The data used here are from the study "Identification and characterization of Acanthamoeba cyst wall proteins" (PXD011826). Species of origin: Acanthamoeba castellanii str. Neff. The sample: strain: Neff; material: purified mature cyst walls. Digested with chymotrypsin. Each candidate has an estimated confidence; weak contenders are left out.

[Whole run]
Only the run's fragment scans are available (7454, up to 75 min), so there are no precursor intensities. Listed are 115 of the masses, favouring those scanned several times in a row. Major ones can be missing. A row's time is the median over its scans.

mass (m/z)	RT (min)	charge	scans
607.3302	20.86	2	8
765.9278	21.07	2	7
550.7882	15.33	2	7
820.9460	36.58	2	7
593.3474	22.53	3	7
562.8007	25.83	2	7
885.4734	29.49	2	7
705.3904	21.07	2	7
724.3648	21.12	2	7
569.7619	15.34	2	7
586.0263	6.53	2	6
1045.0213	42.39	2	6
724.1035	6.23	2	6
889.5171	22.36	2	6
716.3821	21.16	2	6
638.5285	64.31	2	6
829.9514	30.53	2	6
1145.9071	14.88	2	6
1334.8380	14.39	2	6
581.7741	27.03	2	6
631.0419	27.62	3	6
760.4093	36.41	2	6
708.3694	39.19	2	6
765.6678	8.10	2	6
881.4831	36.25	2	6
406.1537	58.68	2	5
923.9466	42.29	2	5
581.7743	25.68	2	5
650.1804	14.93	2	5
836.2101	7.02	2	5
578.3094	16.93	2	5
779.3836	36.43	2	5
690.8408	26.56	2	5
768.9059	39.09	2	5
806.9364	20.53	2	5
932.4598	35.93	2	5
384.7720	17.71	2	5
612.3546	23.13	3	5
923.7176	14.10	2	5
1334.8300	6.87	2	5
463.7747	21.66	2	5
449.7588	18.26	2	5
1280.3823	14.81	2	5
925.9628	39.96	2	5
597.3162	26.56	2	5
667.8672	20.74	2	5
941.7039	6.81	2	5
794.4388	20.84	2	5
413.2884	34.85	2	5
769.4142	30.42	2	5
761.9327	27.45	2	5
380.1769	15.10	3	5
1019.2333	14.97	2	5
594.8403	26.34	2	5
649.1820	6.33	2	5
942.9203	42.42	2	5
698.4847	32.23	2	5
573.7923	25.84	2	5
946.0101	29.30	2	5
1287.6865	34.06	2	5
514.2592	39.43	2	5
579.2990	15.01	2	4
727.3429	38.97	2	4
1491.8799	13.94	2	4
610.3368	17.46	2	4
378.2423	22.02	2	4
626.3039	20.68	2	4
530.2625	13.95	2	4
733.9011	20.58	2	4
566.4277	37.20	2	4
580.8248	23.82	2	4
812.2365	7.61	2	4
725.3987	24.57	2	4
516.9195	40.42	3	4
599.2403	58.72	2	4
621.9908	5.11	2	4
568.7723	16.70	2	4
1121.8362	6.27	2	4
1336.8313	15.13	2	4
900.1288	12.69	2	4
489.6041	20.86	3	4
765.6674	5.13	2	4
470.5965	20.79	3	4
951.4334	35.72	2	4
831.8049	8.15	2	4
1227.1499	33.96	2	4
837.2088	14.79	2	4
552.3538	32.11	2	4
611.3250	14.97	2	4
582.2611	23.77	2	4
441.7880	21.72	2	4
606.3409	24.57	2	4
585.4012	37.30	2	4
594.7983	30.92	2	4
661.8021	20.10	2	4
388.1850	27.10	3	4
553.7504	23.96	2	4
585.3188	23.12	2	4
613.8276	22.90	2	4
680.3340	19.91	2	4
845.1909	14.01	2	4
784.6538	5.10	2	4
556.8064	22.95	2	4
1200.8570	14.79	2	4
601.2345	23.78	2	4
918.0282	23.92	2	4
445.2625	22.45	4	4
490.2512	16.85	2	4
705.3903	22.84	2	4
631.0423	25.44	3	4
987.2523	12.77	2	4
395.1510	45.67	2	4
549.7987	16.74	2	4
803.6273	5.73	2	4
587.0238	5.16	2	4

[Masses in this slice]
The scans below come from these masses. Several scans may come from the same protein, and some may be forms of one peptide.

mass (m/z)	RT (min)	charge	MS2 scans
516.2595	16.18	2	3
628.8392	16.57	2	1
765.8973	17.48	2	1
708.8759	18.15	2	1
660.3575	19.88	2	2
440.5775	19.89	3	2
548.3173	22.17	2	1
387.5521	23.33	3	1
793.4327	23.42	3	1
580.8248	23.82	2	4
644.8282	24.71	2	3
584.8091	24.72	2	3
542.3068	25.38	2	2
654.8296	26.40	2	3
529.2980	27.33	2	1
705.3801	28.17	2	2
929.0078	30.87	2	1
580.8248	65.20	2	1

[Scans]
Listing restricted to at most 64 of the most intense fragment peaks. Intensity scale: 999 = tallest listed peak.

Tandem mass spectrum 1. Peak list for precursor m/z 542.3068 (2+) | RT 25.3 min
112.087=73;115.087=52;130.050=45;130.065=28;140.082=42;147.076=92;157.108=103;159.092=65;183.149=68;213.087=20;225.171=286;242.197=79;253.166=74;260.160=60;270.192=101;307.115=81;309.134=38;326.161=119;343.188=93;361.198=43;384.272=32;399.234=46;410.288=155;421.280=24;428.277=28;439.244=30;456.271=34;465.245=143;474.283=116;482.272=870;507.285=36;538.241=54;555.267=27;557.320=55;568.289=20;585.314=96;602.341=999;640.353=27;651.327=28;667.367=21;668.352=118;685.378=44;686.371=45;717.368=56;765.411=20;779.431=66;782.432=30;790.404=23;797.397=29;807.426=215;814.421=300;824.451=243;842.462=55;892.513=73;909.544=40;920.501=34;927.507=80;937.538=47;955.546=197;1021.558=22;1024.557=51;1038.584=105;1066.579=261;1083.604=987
Interpreted peaks: 147.076 -> y1 +Q | 260.160 -> y2 +L | 602.341 -> y4 +WR | 717.368 -> y5 +D | 814.421 -> y6 +P | 927.507 -> y7 +L | 270.192 -> b2 +RL | 482.272 -> b4 +PD | 668.352 -> b5 +W | 824.451 -> b6 +R | 937.538 -> b7 +L | 130.050 -> y1-NH3 | 399.234 -> y3-NH3 | 585.314 -> y4-NH3 | 797.397 -> y6-NH3 | 253.166 -> b2-NH3 | 465.245 -> b4-NH3 | 651.327 -> b5-NH3 | 807.426 -> b6-NH3 | 920.501 -> b7-NH3 | 242.197 -> a2 | 640.353 -> a5 | 909.544 -> a7 | 1083.604 -> parent | 213.087 -> int(PD) | 343.188 -> int(WR) | 456.271 -> int(WRL) | 555.267 -> int(PDWR) | 112.087 -> R-NH3 immonium | 159.092 -> W immonium
Top hit: RLPDWRLQ
Est. probability: 0.99
Source protein: Carbohydrate binding domain cbm49 protein (ACA1_377670, L8GSU2)

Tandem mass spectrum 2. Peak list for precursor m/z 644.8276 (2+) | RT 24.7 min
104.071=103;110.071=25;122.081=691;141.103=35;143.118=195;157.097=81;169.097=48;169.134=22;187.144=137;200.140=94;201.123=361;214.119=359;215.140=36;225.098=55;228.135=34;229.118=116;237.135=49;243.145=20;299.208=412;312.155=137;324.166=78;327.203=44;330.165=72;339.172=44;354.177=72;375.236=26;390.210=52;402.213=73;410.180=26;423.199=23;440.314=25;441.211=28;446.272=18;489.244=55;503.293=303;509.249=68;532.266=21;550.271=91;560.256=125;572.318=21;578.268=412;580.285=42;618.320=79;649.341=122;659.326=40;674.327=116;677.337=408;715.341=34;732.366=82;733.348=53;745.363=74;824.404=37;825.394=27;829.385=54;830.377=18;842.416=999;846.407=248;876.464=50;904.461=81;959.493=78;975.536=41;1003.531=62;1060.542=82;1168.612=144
Interpreted peaks: 375.236 -> y3 +SRL | 446.272 -> y4 +A | 503.293 -> y5 +G | 618.320 -> y6 +N(deam) | 732.366 -> y7 +N | 846.407 -> y8 +N | 959.493 -> y9 +L | 1060.542 -> y10 +T | 229.118 -> b2 +DI | 330.165 -> b3 +T | 715.341 -> y7-NH3 | 829.385 -> y8-NH3 | 312.155 -> b3-H2O | 201.123 -> a2
Top hit: DITLNNN(deam)GASRL
Est. probability: 0.98
Source protein: Carbohydrate binding domain cbm49 protein (ACA1_377670, L8GSU2)

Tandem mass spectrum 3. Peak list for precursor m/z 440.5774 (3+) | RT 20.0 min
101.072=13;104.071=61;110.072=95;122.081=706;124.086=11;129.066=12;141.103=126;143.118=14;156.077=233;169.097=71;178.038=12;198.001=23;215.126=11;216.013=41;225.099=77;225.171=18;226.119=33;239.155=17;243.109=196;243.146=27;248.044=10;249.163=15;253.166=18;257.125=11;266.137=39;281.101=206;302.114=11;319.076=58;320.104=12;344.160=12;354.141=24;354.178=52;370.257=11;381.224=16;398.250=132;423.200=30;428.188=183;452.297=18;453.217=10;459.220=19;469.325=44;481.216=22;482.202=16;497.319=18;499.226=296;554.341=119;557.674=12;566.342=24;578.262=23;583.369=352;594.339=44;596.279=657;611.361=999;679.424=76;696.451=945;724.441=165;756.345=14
Interpreted peaks: 156.077 -> y1 +H | 243.109 -> y2 +S | 428.188 -> y4 +GQ | 499.226 -> y5 +A | 596.279 -> y6 +P | 398.250 -> b3 +RLQ | 497.319 -> b4 +V | 249.163 -> b4++ | 554.341 -> b5 +G | 611.361 -> b6 +G | 724.441 -> b7 +I | 225.099 -> y2-H2O | 354.141 -> y3-NH3 | 481.216 -> y5-H2O | 482.202 -> y5-NH3 | 578.262 -> y6-H2O | 253.166 -> b2-NH3 | 381.224 -> b3-NH3 | 594.339 -> b6-NH3 | 370.257 -> a3 | 469.325 -> a4 | 583.369 -> a6 | 696.451 -> a7 | 129.066 -> int(AG) | 141.103 -> int(PA-CO) | 169.097 -> int(PA) | 226.119 -> int(PAG) | 257.125 -> int(AGQ) | 354.178 -> int(PAGQ) | 101.072 -> Q immonium | 110.072 -> H immonium
Top hit: RLQVGGIPAGQSH
Est. probability: 0.99
Source protein: Carbohydrate binding domain cbm49 protein (ACA1_377670, L8GSU2)

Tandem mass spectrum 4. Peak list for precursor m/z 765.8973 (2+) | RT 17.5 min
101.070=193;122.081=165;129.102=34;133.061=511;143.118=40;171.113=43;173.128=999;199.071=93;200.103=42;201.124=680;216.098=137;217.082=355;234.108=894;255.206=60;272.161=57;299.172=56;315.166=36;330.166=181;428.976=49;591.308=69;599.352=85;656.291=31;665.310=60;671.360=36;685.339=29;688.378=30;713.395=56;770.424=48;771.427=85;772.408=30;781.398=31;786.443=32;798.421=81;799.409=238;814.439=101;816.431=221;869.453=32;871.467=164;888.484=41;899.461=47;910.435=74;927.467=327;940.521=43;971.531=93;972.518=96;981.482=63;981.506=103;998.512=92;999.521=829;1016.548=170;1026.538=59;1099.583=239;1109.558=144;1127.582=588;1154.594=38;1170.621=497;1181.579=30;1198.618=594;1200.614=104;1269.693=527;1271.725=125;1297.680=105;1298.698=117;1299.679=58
Interpreted peaks: 133.061 -> y1 +N | 234.108 -> y2 +T | 201.124 -> b2 +TV | 330.166 -> b3 +E | 599.352 -> b5 +IR | 713.395 -> b6 +N | 814.439 -> b7 +T | 871.467 -> b8 +G | 999.521 -> b9 +Q | 1127.582 -> b10 +Q | 1198.618 -> b11 +A | 1297.680 -> b12 +V | 216.098 -> y2-H2O | 217.082 -> y2-NH3 | 315.166 -> y3-H2O | 981.506 -> b9-H2O | 173.128 -> a2 | 786.443 -> a7 | 971.531 -> a9 | 1099.583 -> a10 | 1170.621 -> a11 | 1269.693 -> a12 | 143.118 -> int(AV-CO) | 171.113 -> int(AV) | 200.103 -> int(QA) | 272.161 -> int(AVT) | 299.172 -> int(QAV) | 101.070 -> Q immonium
Top hit: TVEIRNTGQQAVTN
Est. probability: 0.99
Source protein: Carbohydrate binding domain cbm49 protein (ACA1_377670, L8GSU2)

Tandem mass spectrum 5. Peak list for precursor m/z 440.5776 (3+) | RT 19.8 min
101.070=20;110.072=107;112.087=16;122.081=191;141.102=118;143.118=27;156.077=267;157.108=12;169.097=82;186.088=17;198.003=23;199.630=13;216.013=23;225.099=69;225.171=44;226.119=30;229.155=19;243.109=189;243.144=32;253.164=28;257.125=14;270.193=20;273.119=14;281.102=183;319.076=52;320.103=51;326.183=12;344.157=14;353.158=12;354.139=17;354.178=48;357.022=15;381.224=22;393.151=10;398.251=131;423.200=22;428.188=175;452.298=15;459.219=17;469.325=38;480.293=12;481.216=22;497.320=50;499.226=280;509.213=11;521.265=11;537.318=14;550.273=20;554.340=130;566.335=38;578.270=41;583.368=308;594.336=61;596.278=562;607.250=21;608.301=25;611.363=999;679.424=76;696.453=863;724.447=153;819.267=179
The same precursor as scan 3 and at about the same time. The peaks in common include scan 3's b5, b6, b7, y1, y2, y4, y5 and y6.
Interpreted peaks: 156.077 -> y1 +H | 243.109 -> y2 +S | 186.088 -> y3++ +Q | 428.188 -> y4 +G | 499.226 -> y5 +A | 596.278 -> y6 +P | 270.193 -> b2 +RL | 398.251 -> b3 +Q | 199.630 -> b3++ | 497.320 -> b4 +V | 554.340 -> b5 +G | 611.363 -> b6 +G | 724.447 -> b7 +I | 225.099 -> y2-H2O | 353.158 -> y3-H2O | 354.139 -> y3-NH3 | 481.216 -> y5-H2O | 578.270 -> y6-H2O | 253.164 -> b2-NH3 | 381.224 -> b3-NH3 | 480.293 -> b4-NH3 | 537.318 -> b5-NH3 | 594.336 -> b6-NH3 | 469.325 -> a4 | 583.368 -> a6 | 696.453 -> a7 | 141.102 -> int(PA-CO) | 169.097 -> int(PA) | 226.119 -> int(PAG) | 257.125 -> int(AGQ) | 273.119 -> int(GQS) | 344.157 -> int(AGQS) | 354.178 -> int(PAGQ) | 101.070 -> Q immonium | 110.072 -> H immonium | 112.087 -> R-NH3 immonium
Top hit: RLQVGGIPAGQSH
Est. probability: 0.99
Source protein: Carbohydrate binding domain cbm49 protein (ACA1_377670, L8GSU2)

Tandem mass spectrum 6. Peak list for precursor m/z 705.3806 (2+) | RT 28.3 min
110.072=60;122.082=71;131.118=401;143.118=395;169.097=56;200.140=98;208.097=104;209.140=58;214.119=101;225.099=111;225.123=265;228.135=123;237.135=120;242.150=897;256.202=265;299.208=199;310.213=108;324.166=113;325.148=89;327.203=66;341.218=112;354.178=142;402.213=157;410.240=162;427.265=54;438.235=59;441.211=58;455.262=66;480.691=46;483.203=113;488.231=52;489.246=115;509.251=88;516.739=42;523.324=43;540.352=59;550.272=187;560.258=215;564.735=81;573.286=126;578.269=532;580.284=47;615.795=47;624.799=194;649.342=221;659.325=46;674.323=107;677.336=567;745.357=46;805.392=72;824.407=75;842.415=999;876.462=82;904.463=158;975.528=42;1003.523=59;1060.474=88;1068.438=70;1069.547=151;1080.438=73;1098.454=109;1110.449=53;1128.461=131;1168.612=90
Interpreted peaks: 402.213 -> y3 +HVF | 489.246 -> y4 +S | 674.323 -> y6 +GQ | 745.357 -> y7 +A | 842.415 -> y8 +P | 1069.547 -> y11 +GGI | 1168.612 -> y12 +V | 242.150 -> b2 +LQ | 341.218 -> b3 +V | 455.262 -> b5 +GG | 824.407 -> y8-H2O | 225.123 -> b2-NH3 | 438.235 -> b5-NH3 | 427.265 -> a5 | 214.119 -> int(VGG) | 228.135 -> int(GGI) | 324.166 -> int(SHV) | 327.203 -> int(VGGI) | 354.178 -> int(PAGQ) | 441.211 -> int(PAGQS) | 578.269 -> int(PAGQSH) | 110.072 -> H immonium
Top hit: LQVGGIPAGQSHVF
Est. probability: 0.99
Source protein: Carbohydrate binding domain cbm49 protein (ACA1_377670, L8GSU2)

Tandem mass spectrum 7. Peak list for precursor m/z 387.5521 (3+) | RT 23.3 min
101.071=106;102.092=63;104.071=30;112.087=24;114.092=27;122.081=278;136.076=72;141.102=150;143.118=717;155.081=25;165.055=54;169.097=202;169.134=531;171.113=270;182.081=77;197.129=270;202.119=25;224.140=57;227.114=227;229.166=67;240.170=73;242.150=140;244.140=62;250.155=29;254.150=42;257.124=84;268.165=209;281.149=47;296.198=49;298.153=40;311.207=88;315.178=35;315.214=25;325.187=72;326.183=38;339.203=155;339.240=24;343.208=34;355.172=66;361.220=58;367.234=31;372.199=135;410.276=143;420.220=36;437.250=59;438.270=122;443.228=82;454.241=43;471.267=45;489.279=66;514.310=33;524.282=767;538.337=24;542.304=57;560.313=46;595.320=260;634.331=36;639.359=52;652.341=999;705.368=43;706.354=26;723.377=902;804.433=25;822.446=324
Interpreted peaks: 182.081 -> y1 +Y | 281.149 -> y2 +V | 437.250 -> y3 +R | 524.282 -> y4 +S | 595.320 -> y5 +A | 652.341 -> y6 +G | 723.377 -> y7 +A | 822.446 -> y8 +V | 171.113 -> b2 +GL | 242.150 -> b3 +A | 339.203 -> b4 +P | 438.270 -> b5 +V | 420.220 -> y3-NH3 | 634.331 -> y6-H2O | 705.368 -> y7-H2O | 706.354 -> y7-NH3 | 804.433 -> y8-H2O | 224.140 -> b3-H2O | 143.118 -> a2 | 311.207 -> a4 | 410.276 -> a5 | 141.102 -> int(AP-CO) | 169.097 -> int(AP) | 169.134 -> int(PV-CO) | 197.129 -> int(PV) | 244.140 -> int(SR) | 268.165 -> int(APV) | 315.178 -> int(ASR) | 325.187 -> int(PVAG) | 343.208 -> int(SRV) | 372.199 -> int(GASR) | 112.087 -> R-NH3 immonium | 136.076 -> Y immonium
Top hit: GLAPVAGASRVY
Est. probability: 0.75

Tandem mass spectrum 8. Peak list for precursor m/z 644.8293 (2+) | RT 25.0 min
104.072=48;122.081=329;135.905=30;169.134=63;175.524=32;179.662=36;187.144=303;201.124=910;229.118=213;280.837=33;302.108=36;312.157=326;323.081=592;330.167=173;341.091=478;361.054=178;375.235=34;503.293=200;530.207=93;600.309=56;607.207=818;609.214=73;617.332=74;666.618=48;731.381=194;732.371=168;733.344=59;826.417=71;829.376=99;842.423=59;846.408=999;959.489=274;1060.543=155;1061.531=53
Same precursor as scan 2 and at about the same time. A modification may sit on another residue here, which would move the fragments between the two sites. Shared peaks include that scan's b2, b3, y3, y5, y8, y9 and y10.
Interpreted peaks: 375.235 -> y3 +SRL | 503.293 -> y5 +GA | 617.332 -> y6 +N | 731.381 -> y7 +N | 846.408 -> y8 +N(deam) | 959.489 -> y9 +L | 1060.543 -> y10 +T | 229.118 -> b2 +DI | 330.167 -> b3 +T | 600.309 -> y6-NH3 | 829.376 -> y8-NH3 | 312.157 -> b3-H2O | 201.124 -> a2
Top hit: DITLN(deam)NNGASRL
Est. probability: 0.65
Alternative assignments: DITLNN(deam)NGASRL (confidence 0.30)
Source protein: Carbohydrate binding domain cbm49 protein (ACA1_377670, L8GSU2)

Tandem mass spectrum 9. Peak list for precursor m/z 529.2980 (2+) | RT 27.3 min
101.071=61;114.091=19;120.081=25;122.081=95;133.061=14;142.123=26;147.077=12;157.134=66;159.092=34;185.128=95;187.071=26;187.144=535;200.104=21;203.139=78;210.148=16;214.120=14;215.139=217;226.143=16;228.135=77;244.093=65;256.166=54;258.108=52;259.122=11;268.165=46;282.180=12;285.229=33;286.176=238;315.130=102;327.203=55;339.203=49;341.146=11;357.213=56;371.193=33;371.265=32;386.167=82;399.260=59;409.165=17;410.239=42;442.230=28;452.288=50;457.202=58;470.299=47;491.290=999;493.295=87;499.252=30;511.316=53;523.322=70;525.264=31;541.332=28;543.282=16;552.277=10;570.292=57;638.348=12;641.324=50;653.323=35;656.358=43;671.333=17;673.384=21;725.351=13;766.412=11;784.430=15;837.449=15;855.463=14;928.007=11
Interpreted peaks: 203.139 -> y2 +IA | 215.139 -> b2 +TI | 286.176 -> b3 +A | 399.260 -> b4 +I | 470.299 -> b5 +A | 541.332 -> b6 +A | 656.358 -> b7 +D | 784.430 -> b8 +Q | 855.463 -> b9 +A | 185.128 -> y2-H2O | 256.166 -> y3-H2O | 499.252 -> y5-H2O | 570.292 -> y6-H2O | 641.324 -> y7-H2O | 268.165 -> b3-H2O | 452.288 -> b5-H2O | 523.322 -> b6-H2O | 638.348 -> b7-H2O | 766.412 -> b8-H2O | 837.449 -> b9-H2O | 187.144 -> a2 | 371.265 -> a4 | 258.108 -> int(AAD) | 315.130 -> int(ADQ) | 327.203 -> int(AIAA) | 371.193 -> int(IAAD) | 386.167 -> int(AADQ) | 101.071 -> Q immonium
Top hit: TIAIAADQAIA
Est. probability: 0.99
Source protein: Carbohydrate binding domain cbm49 protein (ACA1_377670, L8GSU2)

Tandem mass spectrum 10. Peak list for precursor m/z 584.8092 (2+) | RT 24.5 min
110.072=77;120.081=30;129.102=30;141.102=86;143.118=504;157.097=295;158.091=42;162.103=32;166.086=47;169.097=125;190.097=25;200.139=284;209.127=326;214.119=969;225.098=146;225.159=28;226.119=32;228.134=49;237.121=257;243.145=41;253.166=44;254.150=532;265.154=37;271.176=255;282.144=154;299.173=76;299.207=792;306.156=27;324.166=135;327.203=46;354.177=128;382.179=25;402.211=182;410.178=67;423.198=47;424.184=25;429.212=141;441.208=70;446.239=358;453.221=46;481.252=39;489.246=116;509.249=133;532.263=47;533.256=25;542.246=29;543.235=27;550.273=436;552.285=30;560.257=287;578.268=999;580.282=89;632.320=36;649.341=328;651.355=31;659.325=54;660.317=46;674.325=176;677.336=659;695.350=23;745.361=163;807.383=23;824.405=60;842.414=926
Compared with scan 6, this peptide measures about 241.14 Da lighter. The peaks in common include scan 6's y3, y4, y6, y7 and y8. Moved by the same mass: that scan's b5 to 214.119 (b3 here).
Interpreted peaks: 166.086 -> y1 +F | 265.154 -> y2 +V | 402.211 -> y3 +H | 489.246 -> y4 +S | 674.325 -> y6 +GQ | 745.361 -> y7 +A | 842.414 -> y8 +P | 157.097 -> b2 +VG | 214.119 -> b3 +G | 327.203 -> b4 +I | 824.405 -> y8-H2O | 129.102 -> a2 | 299.207 -> a4 | 226.119 -> int(PAG) | 228.134 -> int(GGI) | 306.156 -> int(SHV-H2O) | 324.166 -> int(SHV) | 354.177 -> int(PAGQ) | 410.178 -> int(GQSH) | 441.208 -> int(PAGQS) | 578.268 -> int(PAGQSH) | 110.072 -> H immonium | 120.081 -> F immonium
Top hit: VGGIPAGQSHVF
Est. probability: 0.99
Source protein: Carbohydrate binding domain cbm49 protein (ACA1_377670, L8GSU2)

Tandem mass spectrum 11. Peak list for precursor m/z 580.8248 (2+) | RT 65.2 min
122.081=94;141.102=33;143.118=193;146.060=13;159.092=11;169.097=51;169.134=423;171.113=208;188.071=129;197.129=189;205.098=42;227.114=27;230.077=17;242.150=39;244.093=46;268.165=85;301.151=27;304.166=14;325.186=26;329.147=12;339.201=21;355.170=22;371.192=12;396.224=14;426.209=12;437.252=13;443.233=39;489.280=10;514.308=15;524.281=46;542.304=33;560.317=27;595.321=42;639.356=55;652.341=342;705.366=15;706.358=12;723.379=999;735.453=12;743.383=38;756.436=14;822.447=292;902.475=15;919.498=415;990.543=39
Interpreted peaks: 437.252 -> y3 +RVY | 524.281 -> y4 +S | 595.321 -> y5 +A | 652.341 -> y6 +G | 723.379 -> y7 +A | 822.447 -> y8 +V | 919.498 -> y9 +P | 990.543 -> y10 +A | 171.113 -> b2 +GL | 242.150 -> b3 +A | 339.201 -> b4 +P | 705.366 -> y7-H2O | 706.358 -> y7-NH3 | 902.475 -> y9-NH3 | 143.118 -> a2 | 141.102 -> int(AP-CO) | 169.097 -> int(AP) | 169.134 -> int(PV-CO) | 197.129 -> int(PV) | 268.165 -> int(APV) | 325.186 -> int(PVAG) | 396.224 -> int(PVAGA)
Top hit: GLAPVAGASRVY
Est. probability: 0.75

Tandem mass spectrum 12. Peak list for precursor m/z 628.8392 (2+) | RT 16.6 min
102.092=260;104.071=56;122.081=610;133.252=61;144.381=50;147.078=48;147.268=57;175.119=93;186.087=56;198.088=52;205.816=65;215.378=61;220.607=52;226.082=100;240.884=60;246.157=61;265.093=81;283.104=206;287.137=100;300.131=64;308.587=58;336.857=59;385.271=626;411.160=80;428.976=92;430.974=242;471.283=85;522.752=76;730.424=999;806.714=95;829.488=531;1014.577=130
Interpreted peaks: 175.119 -> y1 +R | 246.157 -> y2 +A | 730.424 -> y7 | 829.488 -> y8 +V | 1014.577 -> y10 +GQ | 300.131 -> b3 +QNG | 226.082 -> b2-NH3 | 283.104 -> b3-NH3 | 411.160 -> b4-NH3 | 186.087 -> int(GQ) | 287.137 -> int(TGQ)
Top hit: QNGQVTGQVVAR
Est. probability: 0.99
Source protein: Choice-of-anchor A domain-containing protein (ACA1_133400, L8H3L4)

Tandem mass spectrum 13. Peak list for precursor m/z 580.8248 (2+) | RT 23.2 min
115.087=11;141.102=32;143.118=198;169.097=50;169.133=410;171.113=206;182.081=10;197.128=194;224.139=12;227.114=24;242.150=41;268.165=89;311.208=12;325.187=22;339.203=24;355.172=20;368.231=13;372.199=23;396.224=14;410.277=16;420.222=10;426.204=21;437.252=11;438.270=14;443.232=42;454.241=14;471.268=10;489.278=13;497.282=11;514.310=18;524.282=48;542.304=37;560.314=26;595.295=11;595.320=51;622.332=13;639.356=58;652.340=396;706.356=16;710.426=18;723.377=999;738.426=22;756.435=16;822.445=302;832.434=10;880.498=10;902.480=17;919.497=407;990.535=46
Interpreted peaks: 182.081 -> y1 +Y | 437.252 -> y3 +RV | 524.282 -> y4 +S | 595.320 -> y5 +A | 652.340 -> y6 +G | 723.377 -> y7 +A | 822.445 -> y8 +V | 919.497 -> y9 +P | 990.535 -> y10 +A | 171.113 -> b2 +GL | 242.150 -> b3 +A | 339.203 -> b4 +P | 438.270 -> b5 +V | 880.498 -> b10 | 420.222 -> y3-NH3 | 706.356 -> y7-NH3 | 224.139 -> b3-H2O | 143.118 -> a2 | 311.208 -> a4 | 410.277 -> a5 | 141.102 -> int(AP-CO) | 169.097 -> int(AP) | 169.133 -> int(PV-CO) | 197.128 -> int(PV) | 268.165 -> int(APV) | 325.187 -> int(PVAG) | 372.199 -> int(GASR) | 396.224 -> int(PVAGA)
Top hit: GLAPVAGASRVY
Est. probability: 0.75

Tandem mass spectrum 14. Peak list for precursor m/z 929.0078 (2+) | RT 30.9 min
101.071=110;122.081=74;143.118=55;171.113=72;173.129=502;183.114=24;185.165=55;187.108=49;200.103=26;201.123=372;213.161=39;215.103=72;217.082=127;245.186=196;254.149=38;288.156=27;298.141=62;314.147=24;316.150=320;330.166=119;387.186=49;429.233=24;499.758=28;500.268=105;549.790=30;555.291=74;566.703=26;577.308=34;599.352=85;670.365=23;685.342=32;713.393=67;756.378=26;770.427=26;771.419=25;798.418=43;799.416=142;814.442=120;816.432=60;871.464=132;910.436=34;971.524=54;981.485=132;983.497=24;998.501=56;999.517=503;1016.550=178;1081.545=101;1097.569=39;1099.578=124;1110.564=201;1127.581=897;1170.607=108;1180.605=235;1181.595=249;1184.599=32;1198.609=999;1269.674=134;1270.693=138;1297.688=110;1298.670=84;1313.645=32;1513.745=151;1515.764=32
Against scan 4, this peptide measures about 326.22 Da heavier. The peaks in common include scan 4's b5, b6, b7, b8, b9, b10, b11 and b12.
Interpreted peaks: 245.186 -> y2 +LL | 201.123 -> b2 +TV | 330.166 -> b3 +E | 599.352 -> b5 +IR | 713.393 -> b6 +N | 814.442 -> b7 +T | 871.464 -> b8 +G | 999.517 -> b9 +Q | 500.268 -> b9++ | 1127.581 -> b10 +Q | 1198.609 -> b11 +A | 1297.688 -> b12 +V | 183.114 -> b2-H2O | 1110.564 -> b10-NH3 | 555.291 -> b10-H2O++ | 1180.605 -> b11-H2O | 1181.595 -> b11-NH3 | 173.129 -> a2 | 971.524 -> a9 | 1099.578 -> a10 | 143.118 -> int(AV-CO) | 171.113 -> int(AV) | 185.165 -> int(VL-CO) | 187.108 -> int(N(deam)V-CO) | 200.103 -> int(QA) | 213.161 -> int(VL) | 215.103 -> int(N(deam)V) | 217.082 -> int(TN(deam)) | 298.141 -> int(VTN(deam)-H2O) | 314.147 -> int(GQQ) | 316.150 -> int(VTN(deam)) | 387.186 -> int(AVTN(deam)) | 429.233 -> int(TN(deam)VL) | 101.071 -> Q immonium
Top hit: TVEIRNTGQQAVTN(deam)VLL
Est. probability: 0.90
Source protein: Carbohydrate binding domain cbm49 protein (ACA1_377670, L8GSU2)

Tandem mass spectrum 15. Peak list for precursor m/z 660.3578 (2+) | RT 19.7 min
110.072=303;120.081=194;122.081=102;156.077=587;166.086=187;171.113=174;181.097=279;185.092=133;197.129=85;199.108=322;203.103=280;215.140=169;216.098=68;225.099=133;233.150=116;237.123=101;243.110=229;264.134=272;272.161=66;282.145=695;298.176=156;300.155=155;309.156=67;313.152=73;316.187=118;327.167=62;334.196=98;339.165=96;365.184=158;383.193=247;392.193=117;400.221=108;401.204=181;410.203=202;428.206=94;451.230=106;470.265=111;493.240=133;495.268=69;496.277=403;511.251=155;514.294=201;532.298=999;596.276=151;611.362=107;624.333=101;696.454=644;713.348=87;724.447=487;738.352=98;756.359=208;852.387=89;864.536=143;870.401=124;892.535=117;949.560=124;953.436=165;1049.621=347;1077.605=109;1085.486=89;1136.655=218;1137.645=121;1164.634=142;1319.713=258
The same neutral mass as scan 3, in a different charge state and at about the same time. Recurring here: that scan's b6, b7, y1, y2 and y6.
Interpreted peaks: 156.077 -> y1 +H | 243.110 -> y2 +S | 596.276 -> y6 | 611.362 -> b6 | 724.447 -> b7 +I | 892.535 -> b9 +PA | 949.560 -> b10 +G | 1077.605 -> b11 +Q | 1164.634 -> b12 +S | 225.099 -> y2-H2O | 696.454 -> a7 | 864.536 -> a9 | 1049.621 -> a11 | 1136.655 -> a12 | 1319.713 -> parent | 110.072 -> H immonium
Top hit: RLQVGGIPAGQSH
Est. probability: 0.90
Source protein: Carbohydrate binding domain cbm49 protein (ACA1_377670, L8GSU2)

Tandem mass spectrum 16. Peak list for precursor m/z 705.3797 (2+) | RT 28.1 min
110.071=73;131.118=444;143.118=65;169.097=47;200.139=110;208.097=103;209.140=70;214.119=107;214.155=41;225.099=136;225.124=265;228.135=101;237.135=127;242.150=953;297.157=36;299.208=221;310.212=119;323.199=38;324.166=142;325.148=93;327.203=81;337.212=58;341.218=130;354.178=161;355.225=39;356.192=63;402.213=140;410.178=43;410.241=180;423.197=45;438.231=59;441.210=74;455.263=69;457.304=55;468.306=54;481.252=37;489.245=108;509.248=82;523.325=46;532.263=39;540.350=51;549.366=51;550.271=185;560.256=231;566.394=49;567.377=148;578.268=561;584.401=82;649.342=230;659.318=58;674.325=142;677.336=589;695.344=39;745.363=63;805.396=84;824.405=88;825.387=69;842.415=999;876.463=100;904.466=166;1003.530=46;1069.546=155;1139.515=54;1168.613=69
The same precursor as scan 6 and at about the same time. Shared peaks include scan 6's b5, y3, y4, y6, y7, y8, y11 and y12.
Interpreted peaks: 402.213 -> y3 +HVF | 489.245 -> y4 +S | 674.325 -> y6 +GQ | 745.363 -> y7 +A | 842.415 -> y8 +P | 1069.546 -> y11 +GGI | 1168.613 -> y12 +V | 242.150 -> b2 +LQ | 341.218 -> b3 +V | 455.263 -> b5 +GG | 824.405 -> y8-H2O | 825.387 -> y8-NH3 | 225.124 -> b2-NH3 | 438.231 -> b5-NH3 | 214.155 -> a2 | 214.119 -> int(VGG) | 228.135 -> int(GGI) | 324.166 -> int(SHV) | 327.203 -> int(VGGI) | 354.178 -> int(PAGQ) | 410.178 -> int(GQSH) | 441.210 -> int(PAGQS) | 578.268 -> int(PAGQSH) | 110.071 -> H immonium
Top hit: LQVGGIPAGQSHVF
Est. probability: 0.99
Source protein: Carbohydrate binding domain cbm49 protein (ACA1_377670, L8GSU2)

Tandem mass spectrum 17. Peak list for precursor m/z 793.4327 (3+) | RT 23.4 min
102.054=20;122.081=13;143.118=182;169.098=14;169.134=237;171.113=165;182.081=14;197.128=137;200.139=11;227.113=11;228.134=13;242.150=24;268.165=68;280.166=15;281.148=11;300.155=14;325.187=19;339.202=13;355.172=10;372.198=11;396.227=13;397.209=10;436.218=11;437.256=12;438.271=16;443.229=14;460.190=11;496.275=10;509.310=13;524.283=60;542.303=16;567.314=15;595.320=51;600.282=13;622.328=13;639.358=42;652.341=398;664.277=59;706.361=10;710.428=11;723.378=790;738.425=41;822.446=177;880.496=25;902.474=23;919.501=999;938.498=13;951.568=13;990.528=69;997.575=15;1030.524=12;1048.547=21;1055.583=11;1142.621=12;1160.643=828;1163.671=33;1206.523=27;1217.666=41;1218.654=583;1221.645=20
Interpreted peaks: 1160.643 -> y22++ | 325.187 -> b4 | 438.271 -> b5 +I | 639.358 -> b7 +SN | 622.328 -> b7-NH3 | 567.314 -> b11-NH3++ | 102.054 -> E immonium
Top hit: GPAVISNLERIVEGQSAGLPALW as its M+1 isotope
Est. probability: 0.30
Source protein: Coatomer subunit alpha (ACA1_048490, L8GEB3), if the peptide is right

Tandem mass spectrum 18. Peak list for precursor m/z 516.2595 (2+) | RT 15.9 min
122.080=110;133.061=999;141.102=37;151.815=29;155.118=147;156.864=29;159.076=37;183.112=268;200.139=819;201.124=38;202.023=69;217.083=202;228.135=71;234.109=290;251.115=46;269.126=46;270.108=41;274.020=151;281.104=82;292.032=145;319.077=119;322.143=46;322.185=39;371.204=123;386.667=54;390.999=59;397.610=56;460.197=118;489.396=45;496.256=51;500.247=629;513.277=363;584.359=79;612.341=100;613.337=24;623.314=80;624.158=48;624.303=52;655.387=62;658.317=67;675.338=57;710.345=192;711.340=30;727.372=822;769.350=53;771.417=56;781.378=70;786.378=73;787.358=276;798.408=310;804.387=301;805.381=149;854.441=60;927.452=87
Interpreted peaks: 133.061 -> y1 +N | 234.109 -> y2 +T | 675.338 -> y6 | 804.387 -> y7 +E | 228.135 -> b2 +NL | 513.277 -> b4 +ER | 612.341 -> b5 +V | 727.372 -> b6 +D | 798.408 -> b7 +A | 217.083 -> y2-NH3 | 658.317 -> y6-NH3 | 786.378 -> y7-H2O | 787.358 -> y7-NH3 | 496.256 -> b4-NH3 | 710.345 -> b6-NH3 | 781.378 -> b7-NH3 | 200.139 -> a2 | 371.204 -> int(RVD) | 500.247 -> int(ERVD)
Top hit: NLERVDATN
Est. probability: 0.99
Source protein: Carbohydrate binding domain cbm49 protein (ACA1_377670, L8GSU2)

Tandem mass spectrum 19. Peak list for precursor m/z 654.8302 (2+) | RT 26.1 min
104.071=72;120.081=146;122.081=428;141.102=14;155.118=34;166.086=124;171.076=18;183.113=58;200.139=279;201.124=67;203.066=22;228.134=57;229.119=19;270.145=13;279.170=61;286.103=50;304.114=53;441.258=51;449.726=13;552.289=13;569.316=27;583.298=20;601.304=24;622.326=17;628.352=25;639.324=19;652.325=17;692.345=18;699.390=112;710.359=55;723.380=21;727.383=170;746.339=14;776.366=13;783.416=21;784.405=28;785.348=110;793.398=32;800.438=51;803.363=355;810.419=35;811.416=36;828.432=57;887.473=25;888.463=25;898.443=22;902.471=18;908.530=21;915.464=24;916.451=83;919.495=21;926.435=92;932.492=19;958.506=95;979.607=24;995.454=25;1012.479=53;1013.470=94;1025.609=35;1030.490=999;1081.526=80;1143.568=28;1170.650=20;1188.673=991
Interpreted peaks: 166.086 -> y1 +F | 279.170 -> y2 +L | 1081.526 -> y10 | 228.134 -> b2 +NL | 441.258 -> b4 +GR | 569.316 -> b5 +Q | 727.383 -> b7 +SA | 828.432 -> b8 +T | 915.464 -> b9 +S | 1030.490 -> b10 +D | 1143.568 -> b11 +L | 552.289 -> b5-NH3 | 639.324 -> b6-NH3 | 710.359 -> b7-NH3 | 810.419 -> b8-H2O | 898.443 -> b9-NH3 | 449.726 -> b9-NH3++ | 1012.479 -> b10-H2O | 1013.470 -> b10-NH3 | 200.139 -> a2 | 699.390 -> a7 | 800.438 -> a8 | 887.473 -> a9 | 201.124 -> int(DL-CO) | 203.066 -> int(SD) | 229.119 -> int(DL) | 286.103 -> int(TSD-H2O) | 304.114 -> int(TSD) | 120.081 -> F immonium | 811.416 -> b8-H2O isotope
Top hit: NLGRQSATSDLF
Est. probability: 0.75

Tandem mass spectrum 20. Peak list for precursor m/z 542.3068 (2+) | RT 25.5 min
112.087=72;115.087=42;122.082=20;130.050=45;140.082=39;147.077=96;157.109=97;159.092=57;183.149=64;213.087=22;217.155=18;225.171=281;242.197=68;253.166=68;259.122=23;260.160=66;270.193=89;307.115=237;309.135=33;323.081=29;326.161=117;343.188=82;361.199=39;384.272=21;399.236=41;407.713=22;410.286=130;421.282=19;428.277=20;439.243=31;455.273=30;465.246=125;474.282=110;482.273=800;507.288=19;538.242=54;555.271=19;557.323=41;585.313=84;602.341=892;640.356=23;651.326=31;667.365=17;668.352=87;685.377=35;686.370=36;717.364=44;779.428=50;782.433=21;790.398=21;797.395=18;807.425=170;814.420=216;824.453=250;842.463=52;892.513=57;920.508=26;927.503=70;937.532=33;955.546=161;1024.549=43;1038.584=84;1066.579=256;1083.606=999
Same precursor as scan 1 and at about the same time. Recurring here: that scan's b6, b7, y1, y2, y4, y5, y6 and y7.
Interpreted peaks: 147.077 -> y1 +Q | 260.160 -> y2 +L | 602.341 -> y4 +WR | 717.364 -> y5 +D | 814.420 -> y6 +P | 407.713 -> y6++ | 927.503 -> y7 +L | 270.193 -> b2 +RL | 482.273 -> b4 +PD | 668.352 -> b5 +W | 824.453 -> b6 +R | 937.532 -> b7 +L | 130.050 -> y1-NH3 | 399.236 -> y3-NH3 | 585.313 -> y4-NH3 | 797.395 -> y6-NH3 | 253.166 -> b2-NH3 | 465.246 -> b4-NH3 | 651.326 -> b5-NH3 | 807.425 -> b6-NH3 | 920.508 -> b7-NH3 | 242.197 -> a2 | 640.356 -> a5 | 1083.606 -> parent | 213.087 -> int(PD) | 343.188 -> int(WR) | 555.271 -> int(PDWR) | 112.087 -> R-NH3 immonium | 159.092 -> W immonium
Top hit: RLPDWRLQ
Est. probability: 0.99
Source protein: Carbohydrate binding domain cbm49 protein (ACA1_377670, L8GSU2)

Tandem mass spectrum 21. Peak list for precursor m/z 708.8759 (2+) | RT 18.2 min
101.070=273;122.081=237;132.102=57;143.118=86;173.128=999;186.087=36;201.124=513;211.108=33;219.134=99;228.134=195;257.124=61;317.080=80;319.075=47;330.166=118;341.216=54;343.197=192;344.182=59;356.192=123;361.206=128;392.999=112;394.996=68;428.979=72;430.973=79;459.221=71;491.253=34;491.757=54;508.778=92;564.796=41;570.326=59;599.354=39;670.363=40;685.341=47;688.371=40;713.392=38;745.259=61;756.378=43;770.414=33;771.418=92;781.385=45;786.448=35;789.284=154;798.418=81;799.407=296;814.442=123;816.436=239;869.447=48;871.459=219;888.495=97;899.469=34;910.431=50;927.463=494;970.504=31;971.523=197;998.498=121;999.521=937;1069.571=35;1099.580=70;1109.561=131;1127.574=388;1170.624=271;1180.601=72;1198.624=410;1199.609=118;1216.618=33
Against scan 4, the neutral mass is about 114.04 Da lighter. Shared peaks include that scan's b3, b5, b6, b7, b8, b9, b10 and b11.
Interpreted peaks: 219.134 -> y2 +VT | 1216.618 -> y11 | 201.124 -> b2 +TV | 330.166 -> b3 +E | 599.354 -> b5 +IR | 713.392 -> b6 +N | 814.442 -> b7 +T | 871.459 -> b8 +G | 999.521 -> b9 +Q | 1127.574 -> b10 +Q | 1198.624 -> b11 +A | 1069.571 -> y10-H2O | 1199.609 -> y11-NH3 | 491.253 -> b9-H2O++ | 491.757 -> b9-NH3++ | 1109.561 -> b10-H2O | 1180.601 -> b11-H2O | 173.128 -> a2 | 786.448 -> a7 | 971.523 -> a9 | 1099.580 -> a10 | 1170.624 -> a11 | 186.087 -> int(GQ) | 257.124 -> int(QQ) | 101.070 -> Q immonium
Top hit: TVEIRNTGQQAVT
Est. probability: 0.99
Source protein: Carbohydrate binding domain cbm49 protein (ACA1_377670, L8GSU2)

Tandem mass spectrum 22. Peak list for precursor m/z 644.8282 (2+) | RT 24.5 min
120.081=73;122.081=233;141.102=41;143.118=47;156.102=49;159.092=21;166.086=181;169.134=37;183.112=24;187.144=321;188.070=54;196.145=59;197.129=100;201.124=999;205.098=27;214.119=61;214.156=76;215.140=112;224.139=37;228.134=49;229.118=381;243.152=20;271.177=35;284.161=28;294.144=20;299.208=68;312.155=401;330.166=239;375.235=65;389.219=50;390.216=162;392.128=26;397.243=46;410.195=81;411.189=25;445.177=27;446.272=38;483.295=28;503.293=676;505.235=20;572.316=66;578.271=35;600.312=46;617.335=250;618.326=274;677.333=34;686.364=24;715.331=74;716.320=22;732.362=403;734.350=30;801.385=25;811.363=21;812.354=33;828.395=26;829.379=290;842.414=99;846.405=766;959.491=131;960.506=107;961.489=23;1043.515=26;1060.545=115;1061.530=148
Same precursor as scan 2 and at about the same time. Recurring here: scan 2's y3, y4, y5, y6, y7, y8, y9 and y10.
Interpreted peaks: 375.235 -> y3 +SRL | 446.272 -> y4 +A | 503.293 -> y5 +G | 618.326 -> y6 +N(deam) | 732.362 -> y7 +N | 846.405 -> y8 +N | 959.491 -> y9 +L | 1060.545 -> y10 +T | 229.118 -> b2 +DI | 330.166 -> b3 +T | 271.177 -> y2-NH3 | 600.312 -> y6-H2O | 715.331 -> y7-NH3 | 828.395 -> y8-H2O | 829.379 -> y8-NH3 | 1043.515 -> y10-NH3 | 312.155 -> b3-H2O | 201.124 -> a2 | 187.144 -> int(IT-CO) | 197.129 -> int(IT-H2O) | 215.140 -> int(IT) | 228.134 -> int(LN)
Top hit: DITLNNN(deam)GASRL
Est. probability: 0.80
Alternative assignments: DITLNN(deam)NGASRL (confidence 0.20)
Source protein: Carbohydrate binding domain cbm49 protein (ACA1_377670, L8GSU2)

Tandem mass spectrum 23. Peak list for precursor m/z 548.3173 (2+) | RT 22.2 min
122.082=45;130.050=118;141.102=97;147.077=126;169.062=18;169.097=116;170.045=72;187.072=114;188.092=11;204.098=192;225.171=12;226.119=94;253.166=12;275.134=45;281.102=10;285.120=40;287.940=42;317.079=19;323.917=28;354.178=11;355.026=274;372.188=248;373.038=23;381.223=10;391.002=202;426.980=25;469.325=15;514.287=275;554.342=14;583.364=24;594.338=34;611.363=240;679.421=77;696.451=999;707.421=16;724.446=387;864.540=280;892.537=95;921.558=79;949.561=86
Against scan 15, the neutral mass is about 224.08 Da lighter. Recurring here: scan 15's b6, b7, b9 and b10. Shifted by that mass: scan 15's y6 to 372.188 (y4 here).
Interpreted peaks: 147.077 -> y1 +Q | 204.098 -> y2 +G | 275.134 -> y3 +A | 372.188 -> y4 +P | 554.342 -> b5 | 611.363 -> b6 +G | 724.446 -> b7 +I | 892.537 -> b9 +PA | 949.561 -> b10 +G | 130.050 -> y1-NH3 | 187.072 -> y2-NH3 | 354.178 -> y4-H2O | 253.166 -> b2-NH3 | 381.223 -> b3-NH3 | 594.338 -> b6-NH3 | 707.421 -> b7-NH3 | 583.364 -> a6 | 696.451 -> a7 | 864.540 -> a9 | 921.558 -> a10 | 226.119 -> int(PAG)
Top hit: RLQVGGIPAGQ
Est. probability: 0.99
Source protein: Carbohydrate binding domain cbm49 protein (ACA1_377670, L8GSU2)

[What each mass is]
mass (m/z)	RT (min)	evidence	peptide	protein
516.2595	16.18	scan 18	NLERVDATN	Carbohydrate binding domain cbm49 protein (L8GSU2)
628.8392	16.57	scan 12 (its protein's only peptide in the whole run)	QNGQVTGQVVAR	Choice-of-anchor A domain-containing protein (L8H3L4) (rests on one peptide)
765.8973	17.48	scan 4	TVEIRNTGQQAVTN	Carbohydrate binding domain cbm49 protein (L8GSU2)
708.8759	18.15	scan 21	TVEIRNTGQQAVT	Carbohydrate binding domain cbm49 protein (L8GSU2)
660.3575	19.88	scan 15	RLQVGGIPAGQSH	Carbohydrate binding domain cbm49 protein (L8GSU2)
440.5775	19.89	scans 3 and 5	RLQVGGIPAGQSH	Carbohydrate binding domain cbm49 protein (L8GSU2)
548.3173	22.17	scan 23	RLQVGGIPAGQ	Carbohydrate binding domain cbm49 protein (L8GSU2)
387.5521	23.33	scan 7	GLAPVAGASRVY (uncertain)	-
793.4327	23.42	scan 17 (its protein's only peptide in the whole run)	GPAVISNLERIVEGQSAGLPALW as its M+1 isotope (only a guess)	Coatomer subunit alpha (L8GEB3), if the peptide is right (rests on one peptide)
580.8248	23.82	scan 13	GLAPVAGASRVY (uncertain)	-
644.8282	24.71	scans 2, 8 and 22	DITLNNN(deam)GASRL	Carbohydrate binding domain cbm49 protein (L8GSU2)
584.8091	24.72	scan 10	VGGIPAGQSHVF	Carbohydrate binding domain cbm49 protein (L8GSU2)
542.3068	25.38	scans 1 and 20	RLPDWRLQ	Carbohydrate binding domain cbm49 protein (L8GSU2)
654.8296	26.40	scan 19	NLGRQSATSDLF (uncertain)	-
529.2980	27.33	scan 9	TIAIAADQAIA	Carbohydrate binding domain cbm49 protein (L8GSU2)
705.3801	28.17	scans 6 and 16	LQVGGIPAGQSHVF	Carbohydrate binding domain cbm49 protein (L8GSU2)
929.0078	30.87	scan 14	TVEIRNTGQQAVTN(deam)VLL	Carbohydrate binding domain cbm49 protein (L8GSU2)
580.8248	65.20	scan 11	GLAPVAGASRVY (uncertain)	-

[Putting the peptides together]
- Scans 1, 2, 3, 4, 5, 6, 8, 9, 10, 14, 15, 16, 18, 20, 21, 22 and 23: 11 peptides of Carbohydrate binding domain cbm49 protein (ACA1_377670, L8GSU2). These scans cover residues 47-63, 84-103, 198-209, 215-225 and 229-237 of its 280 residues.